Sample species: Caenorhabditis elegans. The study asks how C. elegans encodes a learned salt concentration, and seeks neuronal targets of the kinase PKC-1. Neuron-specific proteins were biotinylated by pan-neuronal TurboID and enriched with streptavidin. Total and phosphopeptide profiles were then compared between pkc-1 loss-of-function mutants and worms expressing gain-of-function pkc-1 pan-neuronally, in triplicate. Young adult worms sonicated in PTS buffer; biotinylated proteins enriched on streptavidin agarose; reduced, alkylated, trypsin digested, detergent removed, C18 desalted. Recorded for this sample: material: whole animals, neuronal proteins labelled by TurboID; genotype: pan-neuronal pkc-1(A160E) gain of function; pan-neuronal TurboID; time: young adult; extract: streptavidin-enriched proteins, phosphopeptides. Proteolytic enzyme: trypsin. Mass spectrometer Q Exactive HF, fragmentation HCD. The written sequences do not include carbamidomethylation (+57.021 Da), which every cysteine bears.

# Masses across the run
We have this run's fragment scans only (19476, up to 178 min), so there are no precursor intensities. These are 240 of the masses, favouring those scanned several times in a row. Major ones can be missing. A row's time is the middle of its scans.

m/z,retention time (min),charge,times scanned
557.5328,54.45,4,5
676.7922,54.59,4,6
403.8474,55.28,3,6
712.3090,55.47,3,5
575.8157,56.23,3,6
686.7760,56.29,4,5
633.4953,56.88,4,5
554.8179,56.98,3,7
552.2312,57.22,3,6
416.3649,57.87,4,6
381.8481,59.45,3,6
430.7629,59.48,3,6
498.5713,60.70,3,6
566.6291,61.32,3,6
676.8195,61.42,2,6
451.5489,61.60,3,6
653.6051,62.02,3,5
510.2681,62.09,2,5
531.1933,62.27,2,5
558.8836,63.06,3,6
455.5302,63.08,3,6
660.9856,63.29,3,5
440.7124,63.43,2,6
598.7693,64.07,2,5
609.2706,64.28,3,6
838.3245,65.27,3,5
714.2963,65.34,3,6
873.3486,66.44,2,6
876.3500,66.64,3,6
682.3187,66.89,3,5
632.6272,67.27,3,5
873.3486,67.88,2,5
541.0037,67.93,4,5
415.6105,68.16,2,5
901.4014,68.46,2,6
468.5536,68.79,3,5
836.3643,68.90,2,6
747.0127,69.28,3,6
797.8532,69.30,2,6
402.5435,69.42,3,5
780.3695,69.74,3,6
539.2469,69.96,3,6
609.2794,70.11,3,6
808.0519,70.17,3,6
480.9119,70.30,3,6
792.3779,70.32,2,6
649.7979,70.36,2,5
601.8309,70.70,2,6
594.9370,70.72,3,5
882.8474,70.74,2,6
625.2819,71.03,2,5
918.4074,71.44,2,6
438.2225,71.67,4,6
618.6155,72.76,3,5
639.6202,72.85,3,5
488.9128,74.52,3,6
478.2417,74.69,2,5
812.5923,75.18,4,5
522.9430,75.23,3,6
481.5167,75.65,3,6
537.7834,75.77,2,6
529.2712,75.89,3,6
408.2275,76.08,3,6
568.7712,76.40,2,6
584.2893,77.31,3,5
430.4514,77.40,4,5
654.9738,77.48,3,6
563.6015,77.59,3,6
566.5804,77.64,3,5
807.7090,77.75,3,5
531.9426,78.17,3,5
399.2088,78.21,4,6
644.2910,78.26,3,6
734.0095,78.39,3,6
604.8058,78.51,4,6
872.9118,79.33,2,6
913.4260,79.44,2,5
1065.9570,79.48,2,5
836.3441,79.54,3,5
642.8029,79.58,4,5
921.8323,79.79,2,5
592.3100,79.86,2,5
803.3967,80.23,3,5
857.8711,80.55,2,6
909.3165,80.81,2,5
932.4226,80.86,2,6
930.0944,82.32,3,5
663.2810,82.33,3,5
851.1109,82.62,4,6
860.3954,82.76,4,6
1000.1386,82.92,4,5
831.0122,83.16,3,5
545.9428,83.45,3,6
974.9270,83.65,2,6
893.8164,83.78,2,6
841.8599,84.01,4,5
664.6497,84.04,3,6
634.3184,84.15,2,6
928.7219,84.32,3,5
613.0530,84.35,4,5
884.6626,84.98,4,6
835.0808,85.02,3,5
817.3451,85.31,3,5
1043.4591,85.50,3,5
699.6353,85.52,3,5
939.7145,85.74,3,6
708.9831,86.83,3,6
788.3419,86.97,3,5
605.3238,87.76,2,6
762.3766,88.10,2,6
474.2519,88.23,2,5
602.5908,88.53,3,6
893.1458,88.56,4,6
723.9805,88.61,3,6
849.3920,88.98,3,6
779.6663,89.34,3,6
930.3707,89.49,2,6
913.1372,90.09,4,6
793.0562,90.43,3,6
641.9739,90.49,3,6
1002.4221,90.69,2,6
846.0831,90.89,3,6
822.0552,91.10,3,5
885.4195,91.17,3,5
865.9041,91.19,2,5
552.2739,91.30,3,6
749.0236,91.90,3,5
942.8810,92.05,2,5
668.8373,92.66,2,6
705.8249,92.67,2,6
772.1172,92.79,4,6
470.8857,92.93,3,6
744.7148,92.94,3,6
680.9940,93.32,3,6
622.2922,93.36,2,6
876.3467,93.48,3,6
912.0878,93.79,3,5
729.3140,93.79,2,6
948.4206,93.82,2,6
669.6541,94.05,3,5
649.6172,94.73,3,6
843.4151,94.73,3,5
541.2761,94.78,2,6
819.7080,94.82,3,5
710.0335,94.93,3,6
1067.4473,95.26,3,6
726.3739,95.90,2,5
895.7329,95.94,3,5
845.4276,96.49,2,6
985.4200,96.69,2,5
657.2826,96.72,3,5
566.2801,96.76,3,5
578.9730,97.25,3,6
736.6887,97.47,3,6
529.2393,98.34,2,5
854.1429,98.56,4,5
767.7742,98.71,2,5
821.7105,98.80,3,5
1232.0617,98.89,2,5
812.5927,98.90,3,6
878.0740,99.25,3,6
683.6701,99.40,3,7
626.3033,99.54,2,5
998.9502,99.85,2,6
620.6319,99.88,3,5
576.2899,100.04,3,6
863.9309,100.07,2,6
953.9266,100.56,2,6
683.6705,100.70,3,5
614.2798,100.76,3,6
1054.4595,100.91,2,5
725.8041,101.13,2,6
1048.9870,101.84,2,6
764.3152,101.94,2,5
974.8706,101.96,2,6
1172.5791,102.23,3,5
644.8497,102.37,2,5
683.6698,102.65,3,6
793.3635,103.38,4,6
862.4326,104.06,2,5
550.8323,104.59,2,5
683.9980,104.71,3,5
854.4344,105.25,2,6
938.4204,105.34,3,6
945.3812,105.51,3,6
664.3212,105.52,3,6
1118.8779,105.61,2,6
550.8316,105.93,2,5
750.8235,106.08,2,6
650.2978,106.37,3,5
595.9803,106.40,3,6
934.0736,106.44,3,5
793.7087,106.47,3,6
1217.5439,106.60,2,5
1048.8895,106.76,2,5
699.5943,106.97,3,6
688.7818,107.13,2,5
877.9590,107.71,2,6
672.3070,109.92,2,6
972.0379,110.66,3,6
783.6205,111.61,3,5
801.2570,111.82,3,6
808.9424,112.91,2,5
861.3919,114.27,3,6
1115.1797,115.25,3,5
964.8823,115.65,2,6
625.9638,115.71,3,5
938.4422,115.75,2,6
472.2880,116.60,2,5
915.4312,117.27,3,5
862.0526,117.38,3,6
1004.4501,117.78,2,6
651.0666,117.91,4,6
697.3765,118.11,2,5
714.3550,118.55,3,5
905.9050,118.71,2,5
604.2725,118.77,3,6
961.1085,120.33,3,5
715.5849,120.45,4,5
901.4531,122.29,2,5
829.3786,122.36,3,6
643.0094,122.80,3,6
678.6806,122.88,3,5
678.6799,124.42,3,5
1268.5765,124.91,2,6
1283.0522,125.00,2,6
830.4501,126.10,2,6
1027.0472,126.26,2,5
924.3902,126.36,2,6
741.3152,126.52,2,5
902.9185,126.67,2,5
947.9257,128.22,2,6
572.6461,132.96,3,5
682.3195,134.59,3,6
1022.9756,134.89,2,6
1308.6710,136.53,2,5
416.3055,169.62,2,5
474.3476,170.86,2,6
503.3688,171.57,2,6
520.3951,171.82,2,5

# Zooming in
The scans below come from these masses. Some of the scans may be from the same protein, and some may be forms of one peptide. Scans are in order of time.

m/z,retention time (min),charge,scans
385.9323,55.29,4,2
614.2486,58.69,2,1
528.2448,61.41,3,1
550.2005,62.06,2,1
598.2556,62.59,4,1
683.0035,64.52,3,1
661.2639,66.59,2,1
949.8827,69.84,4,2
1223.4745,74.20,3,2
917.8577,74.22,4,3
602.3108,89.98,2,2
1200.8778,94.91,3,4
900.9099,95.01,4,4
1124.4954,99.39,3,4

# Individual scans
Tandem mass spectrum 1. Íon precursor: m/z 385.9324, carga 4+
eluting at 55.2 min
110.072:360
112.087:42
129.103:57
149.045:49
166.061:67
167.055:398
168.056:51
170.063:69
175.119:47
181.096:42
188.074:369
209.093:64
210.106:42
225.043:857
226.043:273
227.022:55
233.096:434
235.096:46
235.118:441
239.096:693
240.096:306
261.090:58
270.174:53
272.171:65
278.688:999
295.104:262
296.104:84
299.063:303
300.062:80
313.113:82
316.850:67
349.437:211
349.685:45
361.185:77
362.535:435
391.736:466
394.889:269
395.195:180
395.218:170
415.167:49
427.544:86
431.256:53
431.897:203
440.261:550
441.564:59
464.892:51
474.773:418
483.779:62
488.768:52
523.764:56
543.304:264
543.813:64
Peak labels: y1+ (175.119); y2+ (272.171); y4++ (278.688); y6++ (391.736); y7++ (440.261); y8++ (523.764); y9+++ (395.195); y10+++ (427.544); b2+ (261.090); y4-NH3++ (270.174); y7-H2O++ (431.256); y8-H3PO4++ (474.773); y9-H3PO4++ (543.304); b4-H2O++ (239.096); a2+ (233.096); int. PH (235.118); Imm-H (110.072); Imm-R-NH3 (112.087)
First choice: MEPHS(ph)PPEKRPR (prob. 99%)
Source protein: MEF2 transcription factor homolog (mef-2, Q9U325)

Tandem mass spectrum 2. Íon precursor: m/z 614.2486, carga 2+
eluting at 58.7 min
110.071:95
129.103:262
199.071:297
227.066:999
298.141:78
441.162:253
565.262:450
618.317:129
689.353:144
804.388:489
Peak labels: y5+ (618.317); y6+ (689.353); y7+ (804.388); y1-H2O+ (129.103); b2-H3PO4+ (227.066); b4-H3PO4+ (441.162); parent-H3PO4++ (565.262)
First choice: (ac)-S(ph)DVDADEARK (prob. 90%)
Source protein: Troponin I 4 (tni-4, O44572)

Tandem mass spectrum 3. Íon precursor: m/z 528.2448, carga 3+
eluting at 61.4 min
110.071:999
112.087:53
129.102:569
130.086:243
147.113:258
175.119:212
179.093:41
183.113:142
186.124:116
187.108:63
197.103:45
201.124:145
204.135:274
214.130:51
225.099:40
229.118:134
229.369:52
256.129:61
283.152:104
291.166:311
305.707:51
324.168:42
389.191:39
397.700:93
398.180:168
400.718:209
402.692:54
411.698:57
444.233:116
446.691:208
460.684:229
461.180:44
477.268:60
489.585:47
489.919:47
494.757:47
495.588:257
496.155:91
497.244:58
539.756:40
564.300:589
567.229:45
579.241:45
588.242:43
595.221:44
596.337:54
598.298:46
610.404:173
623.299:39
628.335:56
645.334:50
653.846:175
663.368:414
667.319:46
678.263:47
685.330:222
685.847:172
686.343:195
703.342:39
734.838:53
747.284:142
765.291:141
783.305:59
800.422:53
Peak labels: y1+ (147.113); y2+ (204.135); y3+ (291.166); y5+ (477.268); y6+ (564.300); y7+ (663.368); y8+ (800.422); y8++ (400.718); y9++ (444.233); y10++ (494.757); b2+ (214.130); b4+ (496.155); b5+ (595.221); b7+ (783.305); b8++ (460.684); y1-H2O+ (129.102); y1-NH3+ (130.086); y2-H2O+ (186.124); y2-NH3+ (187.108); b2-NH3+ (197.103); b3-H3PO4+ (283.152); b4-H3PO4+ (398.180); b5-H3PO4+ (497.244); b6-H3PO4+ (598.298); b6-H2O+ (678.263); b7-H3PO4+ (685.330); b7-H2O+ (765.291); b8-H3PO4++ (411.698); b11-H2O++ (588.242); a5+ (567.229); parent-H3PO4+++ (495.588); int. VT-H2O (183.113); int. VT (201.124); int. SH (225.099); int. SHV (324.168); Imm-H (110.071); Imm-R-NH3 (112.087)
First choice: RGS(ph)DVTSHVSSVSGK (prob. 99%)
Source protein: Protein kinase domain-containing protein (CELE_M03C11.1, Q21483)

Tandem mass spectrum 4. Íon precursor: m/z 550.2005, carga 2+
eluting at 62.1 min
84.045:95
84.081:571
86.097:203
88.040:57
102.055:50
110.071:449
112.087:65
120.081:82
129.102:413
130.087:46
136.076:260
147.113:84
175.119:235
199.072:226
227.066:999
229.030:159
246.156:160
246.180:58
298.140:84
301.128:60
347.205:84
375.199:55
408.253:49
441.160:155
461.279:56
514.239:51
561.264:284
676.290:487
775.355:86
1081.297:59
Peak labels: y1+ (175.119); y2+ (246.156); y3+ (375.199); y5+ (561.264); y6+ (676.290); y7+ (775.355); b2-H3PO4+ (227.066); b4-H3PO4+ (441.160); Imm-E-H2O (84.045); Imm-D (88.040); Imm-E (102.055); Imm-R-NH3 (112.087)
First choice: (ac)-S(ph)DVDADEAR (prob. 99%)
Source protein: Troponin I 4 (tni-4, O44572)

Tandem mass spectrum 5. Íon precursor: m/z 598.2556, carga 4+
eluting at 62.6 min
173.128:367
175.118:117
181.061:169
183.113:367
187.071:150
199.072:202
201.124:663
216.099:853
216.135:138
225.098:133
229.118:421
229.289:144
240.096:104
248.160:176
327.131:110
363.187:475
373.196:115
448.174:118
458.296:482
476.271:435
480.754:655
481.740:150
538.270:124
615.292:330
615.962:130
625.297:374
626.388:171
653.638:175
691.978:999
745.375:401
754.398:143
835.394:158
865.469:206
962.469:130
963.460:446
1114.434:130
Peak labels: none made
First choice: no reliable match

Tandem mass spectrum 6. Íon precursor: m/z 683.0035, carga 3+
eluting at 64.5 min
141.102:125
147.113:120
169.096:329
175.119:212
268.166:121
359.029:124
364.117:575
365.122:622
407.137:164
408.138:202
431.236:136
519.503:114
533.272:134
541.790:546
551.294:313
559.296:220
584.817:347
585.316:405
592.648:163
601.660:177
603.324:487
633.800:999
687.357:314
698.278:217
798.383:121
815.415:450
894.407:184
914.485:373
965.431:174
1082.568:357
Peak labels: y1+ (175.119); y3+ (431.236); y4+ (559.296); y5+ (687.357); y6+ (815.415); y7+ (914.485); y9+ (1082.568); y9++ (541.790); b6+ (698.278); b8+ (894.407); b9+ (965.431); y6-NH3+ (798.383); y9-NH3++ (533.272); b3-H2O+ (407.137); int. AP-CO (141.102); int. AP (169.096); int. APV (268.166)
First choice: KES(ph)TTAPVAPAVQQQQQR (prob. 40%); KEST(ph)TAPVAPAVQQQQQR (prob. 30%); KESTT(ph)APVAPAVQQQQQR (prob. 25%)
The peaks do not settle the modification site.
Source protein: Mediator of RNA polymerase II transcription subunit 1.1 (sop-3, Q9N4G4)

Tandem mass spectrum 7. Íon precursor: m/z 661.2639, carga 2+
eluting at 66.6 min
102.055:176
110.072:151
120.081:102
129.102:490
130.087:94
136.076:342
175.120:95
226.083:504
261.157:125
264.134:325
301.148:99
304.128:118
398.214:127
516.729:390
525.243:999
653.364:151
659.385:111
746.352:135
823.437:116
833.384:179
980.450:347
Peak labels: y2+ (261.157); y3+ (398.214); y6+ (746.352); y7+ (833.384); y8+ (980.450); y1-H2O+ (129.102); y1-NH3+ (130.087); y9-H3PO4++ (525.243); Imm-H (110.072); Imm-F (120.081)
First choice: SSS(ph)FSSFNHNK (prob. 70%); S(ph)SSFSSFNHNK (prob. 15%); SS(ph)SFSSFNHNK (prob. 10%)
The peaks do not settle the modification site.
Source protein: GRIP domain-containing protein (CELE_T23F2.2, A0A5E4LZM9)

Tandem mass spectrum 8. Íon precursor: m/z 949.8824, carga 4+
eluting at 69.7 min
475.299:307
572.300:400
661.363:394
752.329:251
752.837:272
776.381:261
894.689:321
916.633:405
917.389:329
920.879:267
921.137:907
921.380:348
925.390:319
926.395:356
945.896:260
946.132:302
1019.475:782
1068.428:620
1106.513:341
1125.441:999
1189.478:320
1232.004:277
Peak labels: y4+ (475.299); y6+ (661.363); y7+ (776.381); b5+ (572.300); b12++ (752.329); b15++ (945.896); b18++ (1125.441); b19++ (1189.478); y10-H3PO4+ (1019.475); y11-H3PO4+ (1106.513); parent-H3PO4++++ (925.390); b12++ M+1 (752.837)
First choice: KTLNDQETFCHEEEEDEDQTNSSS(ph)SDGEATKR (prob. 30%); KTLNDQETFCHEEEEDEDQTNSSSS(ph)DGEATKR (prob. 30%); KTLNDQETFCHEEEEDEDQTNSS(ph)SSDGEATKR (prob. 20%); KTLNDQETFCHEEEEDEDQTNS(ph)SSSDGEATKR (prob. 5%)
The peaks do not settle the modification site.
Source protein: Cytosolic purine 5'-nucleotidase (ntfc-1, Q95X21)

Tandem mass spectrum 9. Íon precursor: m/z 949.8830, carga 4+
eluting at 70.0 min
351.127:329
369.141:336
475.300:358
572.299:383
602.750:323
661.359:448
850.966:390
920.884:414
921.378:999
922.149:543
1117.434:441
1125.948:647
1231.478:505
Peak labels: y4+ (475.300); y6+ (661.359); y10+ (1117.434); y11++ (602.750); b5+ (572.299); b20-NH3++ (1231.478)
First choice: KTLNDQETFCHEEEEDEDQTNSSSS(ph)DGEATKR (prob. 20%); KTLNDQETFCHEEEEDEDQTNSSS(ph)SDGEATKR (prob. 15%); KTLNDQETFCHEEEEDEDQTNSS(ph)SSDGEATKR (prob. 10%); KTLNDQETFCHEEEEDEDQTNS(ph)SSSDGEATKR (prob. 10%)
The peaks do not settle the modification site.
Source protein: Cytosolic purine 5'-nucleotidase (ntfc-1, Q95X21), if the peptide is right

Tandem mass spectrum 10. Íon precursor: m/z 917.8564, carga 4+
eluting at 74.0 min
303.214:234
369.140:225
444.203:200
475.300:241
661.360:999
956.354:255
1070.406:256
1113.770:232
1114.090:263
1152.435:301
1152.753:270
Peak labels: y2+ (303.214); y4+ (475.300); y6+ (661.360); y24+++ (956.354); y28+++ (1114.090); b4+ (444.203)
First choice: TLNDQETFCHEEEEDEDQTNSSS(ph)SDGEATKR (prob. 10%); TLNDQETFCHEEEEDEDQTNSS(ph)SSDGEATKR (prob. 10%); TLNDQETFCHEEEEDEDQTNS(ph)SSSDGEATKR (prob. 10%); TLNDQETFCHEEEEDEDQTNSSSS(ph)DGEATKR (prob. 5%)
The peaks do not settle the modification site.
Source protein: Cytosolic purine 5'-nucleotidase (ntfc-1, Q95X21), if the peptide is right

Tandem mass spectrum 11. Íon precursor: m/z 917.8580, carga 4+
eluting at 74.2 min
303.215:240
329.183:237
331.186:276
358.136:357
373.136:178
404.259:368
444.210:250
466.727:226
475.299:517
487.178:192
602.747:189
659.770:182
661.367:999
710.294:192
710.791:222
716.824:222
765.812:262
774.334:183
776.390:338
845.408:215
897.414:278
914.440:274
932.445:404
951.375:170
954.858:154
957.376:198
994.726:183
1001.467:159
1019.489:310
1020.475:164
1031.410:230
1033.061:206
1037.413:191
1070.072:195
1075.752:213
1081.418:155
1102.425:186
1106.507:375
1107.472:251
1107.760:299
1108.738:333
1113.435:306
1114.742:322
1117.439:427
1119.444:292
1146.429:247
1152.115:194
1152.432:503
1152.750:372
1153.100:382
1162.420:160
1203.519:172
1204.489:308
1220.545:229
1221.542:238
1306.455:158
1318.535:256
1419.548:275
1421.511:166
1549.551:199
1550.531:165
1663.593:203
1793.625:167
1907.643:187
Peak labels: y2+ (303.215); y3+ (404.259); y4+ (475.299); y6+ (661.367); y6++ (331.186); y7+ (776.390); y11+ (1204.489); y11++ (602.747); y12+ (1318.535); y12++ (659.770); y13++ (710.294); y14++ (774.334); y26+++ (1033.061); y27+++ (1075.752); y29+++ (1152.115); b3+ (329.183); b4+ (444.210); y8-H3PO4+ (845.408); y9-H3PO4+ (932.445); y9-H3PO4++ (466.727); y10-H3PO4+ (1019.489); y11-H3PO4+ (1106.507); y12-H3PO4+ (1220.545); y14-NH3++ (765.812); int. NDQ (358.136); int. DQE (373.136); int. NDQE (487.178); y13++ M+1 (710.791); y12-H3PO4+ M+1 (1221.542)
First choice: TLNDQETFCHEEEEDEDQTNSSSS(ph)DGEATKR (prob. 90%); TLNDQETFCHEEEEDEDQTNSSS(ph)SDGEATKR (prob. 10%)
The peaks do not settle the modification site.
Source protein: Cytosolic purine 5'-nucleotidase (ntfc-1, Q95X21)

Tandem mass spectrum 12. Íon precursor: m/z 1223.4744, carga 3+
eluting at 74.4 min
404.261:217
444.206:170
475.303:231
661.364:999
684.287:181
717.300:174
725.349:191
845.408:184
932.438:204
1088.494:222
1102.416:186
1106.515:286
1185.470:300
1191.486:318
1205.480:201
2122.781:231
Peak labels: y3+ (404.261); y4+ (475.303); y6+ (661.364); b4+ (444.206); y8-H2O+ (845.408); y9-H3PO4+ (932.438); y11-H3PO4+ (1106.515); b6-NH3+ (684.287)
First choice: TLNDQETFCHEEEEDEDQTNSSS(ph)SDGEATKR (prob. 20%); TLNDQETFCHEEEEDEDQTNSSSS(ph)DGEATKR (prob. 15%); TLNDQETFCHEEEEDEDQTNSS(ph)SSDGEATKR (prob. 10%); TLNDQETFCHEEEEDEDQTNS(ph)SSSDGEATKR (prob. 5%)
The peaks do not settle the modification site.
Source protein: Cytosolic purine 5'-nucleotidase (ntfc-1, Q95X21), if the peptide is right

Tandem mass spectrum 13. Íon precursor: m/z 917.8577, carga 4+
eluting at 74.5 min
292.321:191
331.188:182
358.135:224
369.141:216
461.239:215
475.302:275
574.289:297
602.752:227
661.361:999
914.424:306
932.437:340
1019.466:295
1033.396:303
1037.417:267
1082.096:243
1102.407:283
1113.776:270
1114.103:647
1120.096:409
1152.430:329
Peak labels: y4+ (475.302); y6+ (661.361); y6++ (331.188); y11++ (602.752); y28+++ (1114.103); y9-H3PO4+ (932.437)
First choice: TLNDQETFCHEEEEDEDQTNSSS(ph)SDGEATKR (prob. 15%); TLNDQETFCHEEEEDEDQTNSS(ph)SSDGEATKR (prob. 10%); TLNDQETFCHEEEEDEDQTNS(ph)SSSDGEATKR (prob. 10%); TLNDQETFCHEEEEDEDQTNSSSS(ph)DGEATKR (prob. 10%)
The peaks do not settle the modification site.
Source protein: Cytosolic purine 5'-nucleotidase (ntfc-1, Q95X21), if the peptide is right

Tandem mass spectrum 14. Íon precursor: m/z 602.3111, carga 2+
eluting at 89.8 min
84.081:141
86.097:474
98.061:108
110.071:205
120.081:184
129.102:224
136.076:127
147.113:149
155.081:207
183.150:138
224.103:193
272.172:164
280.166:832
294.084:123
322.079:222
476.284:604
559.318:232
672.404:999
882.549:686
Peak labels: y2+ (272.172); y5+ (559.318); y5++ (280.166); y6+ (672.404); y8+ (882.549); b2+ (155.081); b3+ (322.079); y9-H3PO4++ (476.284); b3-H3PO4+ (224.103); a3+ (294.084); Imm-L/I (86.097)
First choice: GPS(ph)PILSTVPR (prob. 99%)
Source protein: Clathrin light chain (clic-1, P90961)

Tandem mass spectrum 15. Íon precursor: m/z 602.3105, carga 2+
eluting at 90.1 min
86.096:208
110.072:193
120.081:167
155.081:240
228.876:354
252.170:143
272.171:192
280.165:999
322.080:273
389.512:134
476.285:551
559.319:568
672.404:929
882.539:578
Same precursor as scan 14 and at about the same time. Shared peaks include scan 14's b2+, b3+, y2+, y5+, y5++, y6+ and y8+.
Peak labels: y2+ (272.171); y5+ (559.319); y5++ (280.165); y6+ (672.404); y8+ (882.539); b2+ (155.081); b3+ (322.080); y9-H3PO4++ (476.285); Imm-L/I (86.096)
First choice: GPS(ph)PILSTVPR (prob. 99%)
Source protein: Clathrin light chain (clic-1, P90961)

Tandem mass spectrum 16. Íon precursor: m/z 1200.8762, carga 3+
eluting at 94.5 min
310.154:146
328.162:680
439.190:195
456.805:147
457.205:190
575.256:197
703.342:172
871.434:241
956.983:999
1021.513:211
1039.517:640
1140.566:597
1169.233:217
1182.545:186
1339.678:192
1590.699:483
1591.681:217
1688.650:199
Peak labels: y3+ (328.162); y4+ (457.205); y6+ (703.342); y8+ (871.434); y10+ (1039.517); y11+ (1140.566); y18++ (956.983); y19++ (1021.513); b17+ (1688.650); y3-H2O+ (310.154); y4-H2O+ (439.190); b17-H3PO4+ (1590.699); int. PPHQD (575.256)
First choice: T(ph)KSGSDASSNAGDISTEPPHQDVVTPAPAFVEHTA (prob. 15%); TKSGS(ph)DASSNAGDISTEPPHQDVVTPAPAFVEHTA (prob. 10%); TKS(ph)GSDASSNAGDISTEPPHQDVVTPAPAFVEHTA (prob. 10%); TKSGSDAS(ph)SNAGDISTEPPHQDVVTPAPAFVEHTA (prob. 10%)
The peaks do not settle the modification site.
Source protein: Cytosolic purine 5'-nucleotidase (ntfc-1, Q95X21), if the peptide is right

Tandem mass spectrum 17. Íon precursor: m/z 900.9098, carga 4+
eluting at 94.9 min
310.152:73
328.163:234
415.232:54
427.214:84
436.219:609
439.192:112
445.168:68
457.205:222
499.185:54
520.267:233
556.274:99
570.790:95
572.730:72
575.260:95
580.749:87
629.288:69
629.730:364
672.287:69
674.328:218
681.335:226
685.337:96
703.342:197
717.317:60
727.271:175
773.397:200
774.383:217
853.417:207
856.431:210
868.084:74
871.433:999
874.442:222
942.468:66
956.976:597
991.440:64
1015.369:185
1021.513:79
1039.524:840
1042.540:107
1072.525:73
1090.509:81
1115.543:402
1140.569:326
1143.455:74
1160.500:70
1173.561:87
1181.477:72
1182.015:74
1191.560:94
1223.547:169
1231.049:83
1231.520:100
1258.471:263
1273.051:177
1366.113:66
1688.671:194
Peak labels: y3+ (328.163); y4+ (457.205); y5+ (556.274); y6+ (703.342); y7+ (774.383); y8+ (871.433); y8++ (436.219); y9+ (942.468); y10+ (1039.524); y10++ (520.267); y11+ (1140.569); y11++ (570.790); y18++ (956.976); y19++ (1021.513); y19+++ (681.335); y21++ (1115.543); b7+ (727.271); b10+ (1015.369); b13+ (1258.471); b13++ (629.730); b17+ (1688.671); b24++ (1231.049); y3-H2O+ (310.152); y4-H2O+ (439.192); y6-H2O+ (685.337); y8-H2O+ (853.417); y8-H2O++ (427.214); b7-H3PO4+ (629.288); b10-H2O++ (499.185); b13-H3PO4+ (1160.500); b13-H3PO4++ (580.749); b25-NH3++ (1273.051); int. PAFV (415.232); int. PPHQD (575.260); int. PPHQDV (674.328)
First choice: TKSGS(ph)DASSNAGDISTEPPHQDVVTPAPAFVEHTA (prob. 40%); TKS(ph)GSDASSNAGDISTEPPHQDVVTPAPAFVEHTA (prob. 40%); T(ph)KSGSDASSNAGDISTEPPHQDVVTPAPAFVEHTA (prob. 5%)
The peaks do not settle the modification site.
Source protein: Cytosolic purine 5'-nucleotidase (ntfc-1, Q95X21)

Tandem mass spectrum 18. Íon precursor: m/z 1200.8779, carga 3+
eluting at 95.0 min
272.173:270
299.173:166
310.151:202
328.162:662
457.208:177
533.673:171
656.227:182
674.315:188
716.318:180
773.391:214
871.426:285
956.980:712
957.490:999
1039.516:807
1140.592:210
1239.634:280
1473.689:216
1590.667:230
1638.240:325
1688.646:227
Peak labels: y3+ (328.162); y4+ (457.208); y8+ (871.426); y10+ (1039.516); y12+ (1239.634); y18++ (956.980); b6+ (656.227); b17+ (1688.646); y3-H2O+ (310.151); b3-H3PO4+ (299.173); b8-H3PO4+ (716.318); b17-H3PO4+ (1590.667); y18++ M+1 (957.490)
First choice: TKS(ph)GSDASSNAGDISTEPPHQDVVTPAPAFVEHTA (prob. 35%); T(ph)KSGSDASSNAGDISTEPPHQDVVTPAPAFVEHTA (prob. 25%); TKSGS(ph)DASSNAGDISTEPPHQDVVTPAPAFVEHTA (prob. 15%); TKSGSDAS(ph)SNAGDISTEPPHQDVVTPAPAFVEHTA (prob. 5%)
The peaks do not settle the modification site.
Source protein: Cytosolic purine 5'-nucleotidase (ntfc-1, Q95X21), if the peptide is right

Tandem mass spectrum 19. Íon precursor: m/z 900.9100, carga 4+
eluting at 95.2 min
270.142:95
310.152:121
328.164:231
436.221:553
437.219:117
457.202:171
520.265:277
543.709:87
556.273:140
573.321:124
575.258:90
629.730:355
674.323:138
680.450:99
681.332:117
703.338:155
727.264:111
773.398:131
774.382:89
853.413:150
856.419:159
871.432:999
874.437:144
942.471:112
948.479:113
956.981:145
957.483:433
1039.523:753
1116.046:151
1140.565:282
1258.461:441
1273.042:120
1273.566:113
Peak labels: y3+ (328.164); y4+ (457.202); y5+ (556.273); y6+ (703.338); y7+ (774.382); y8+ (871.432); y8++ (436.221); y9+ (942.471); y10+ (1039.523); y10++ (520.265); y11+ (1140.565); y18++ (956.981); y19+++ (681.332); b7+ (727.264); b11++ (543.709); b13+ (1258.461); b13++ (629.730); y3-H2O+ (310.152); y8-H2O+ (853.413); y18-NH3++ (948.479); b14-H3PO4+ (1273.566); b25-NH3++ (1273.042); int. PPHQD (575.258); int. PPHQDV (674.323)
First choice: TKSGS(ph)DASSNAGDISTEPPHQDVVTPAPAFVEHTA (prob. 35%); TKS(ph)GSDASSNAGDISTEPPHQDVVTPAPAFVEHTA (prob. 30%); TKSGSDAS(ph)SNAGDISTEPPHQDVVTPAPAFVEHTA (prob. 10%); TKSGSDASS(ph)NAGDISTEPPHQDVVTPAPAFVEHTA (prob. 5%)
The peaks do not settle the modification site.
Source protein: Cytosolic purine 5'-nucleotidase (ntfc-1, Q95X21)

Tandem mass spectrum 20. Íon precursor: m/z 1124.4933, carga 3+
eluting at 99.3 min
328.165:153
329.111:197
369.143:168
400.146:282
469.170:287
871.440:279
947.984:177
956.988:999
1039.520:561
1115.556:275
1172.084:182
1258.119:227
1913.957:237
Peak labels: y3+ (328.165); y8+ (871.440); y10+ (1039.520); y18++ (956.988); y21++ (1115.556); y22++ (1172.084); y24++ (1258.119); y18-H2O++ (947.984); b4-H3PO4+ (329.111); b5-H3PO4+ (400.146)
First choice: SGS(ph)DASSNAGDISTEPPHQDVVTPAPAFVEHTA (prob. 45%); S(ph)GSDASSNAGDISTEPPHQDVVTPAPAFVEHTA (prob. 30%); SGSDASS(ph)NAGDISTEPPHQDVVTPAPAFVEHTA (prob. 10%); SGSDAS(ph)SNAGDISTEPPHQDVVTPAPAFVEHTA (prob. 5%)
The peaks do not settle the modification site.
Source protein: Cytosolic purine 5'-nucleotidase (ntfc-1, Q95X21)

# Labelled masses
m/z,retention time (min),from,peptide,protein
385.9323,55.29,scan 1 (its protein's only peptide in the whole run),MEPHS(ph)PPEKRPR,mef-2 (rests on one peptide)
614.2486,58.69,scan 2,(ac)-S(ph)DVDADEARK,tni-4
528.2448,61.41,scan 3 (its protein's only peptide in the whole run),RGS(ph)DVTSHVSSVSGK,Protein kinase domain-containing protein (Q21483) (rests on one peptide)
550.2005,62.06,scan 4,(ac)-S(ph)DVDADEAR,tni-4
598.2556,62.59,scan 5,unknown,-
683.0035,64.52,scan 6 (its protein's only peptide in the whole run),KES(ph)TTAPVAPAVQQQQQR (site uncertain),sop-3 (rests on one peptide)
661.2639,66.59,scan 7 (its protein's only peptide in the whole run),SSS(ph)FSSFNHNK (site uncertain),GRIP domain-containing protein (A0A5E4LZM9) (rests on one peptide)
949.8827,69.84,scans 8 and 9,KTLNDQETFCHEEEEDEDQTNSSS(ph)SDGEATKR (site uncertain),ntfc-1
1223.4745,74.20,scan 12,TLNDQETFCHEEEEDEDQTNSSS(ph)SDGEATKR (only a guess),"ntfc-1, if the peptide is right"
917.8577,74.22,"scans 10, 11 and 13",TLNDQETFCHEEEEDEDQTNSSSS(ph)DGEATKR (site uncertain),ntfc-1
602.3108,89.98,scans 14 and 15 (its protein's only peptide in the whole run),GPS(ph)PILSTVPR,clic-1 (rests on one peptide)
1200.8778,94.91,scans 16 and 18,TKS(ph)GSDASSNAGDISTEPPHQDVVTPAPAFVEHTA (only a guess),"ntfc-1, if the peptide is right"
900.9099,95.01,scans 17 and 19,TKSGS(ph)DASSNAGDISTEPPHQDVVTPAPAFVEHTA (site uncertain),ntfc-1
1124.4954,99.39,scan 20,SGS(ph)DASSNAGDISTEPPHQDVVTPAPAFVEHTA (site uncertain),ntfc-1

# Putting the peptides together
- Scans 2 and 4: 2 peptides of Troponin I 4 (tni-4, O44572). These scans cover residues 2-11 of its 194 residues.
- Scans 8, 11, 17, 19 and 20: 4 peptides of Cytosolic purine 5'-nucleotidase (ntfc-1, Q95X21). These scans cover residues 491-522 and 525-559 of its 559 residues. Scans 9, 10, 12, 13, 16 and 18 may belong here too.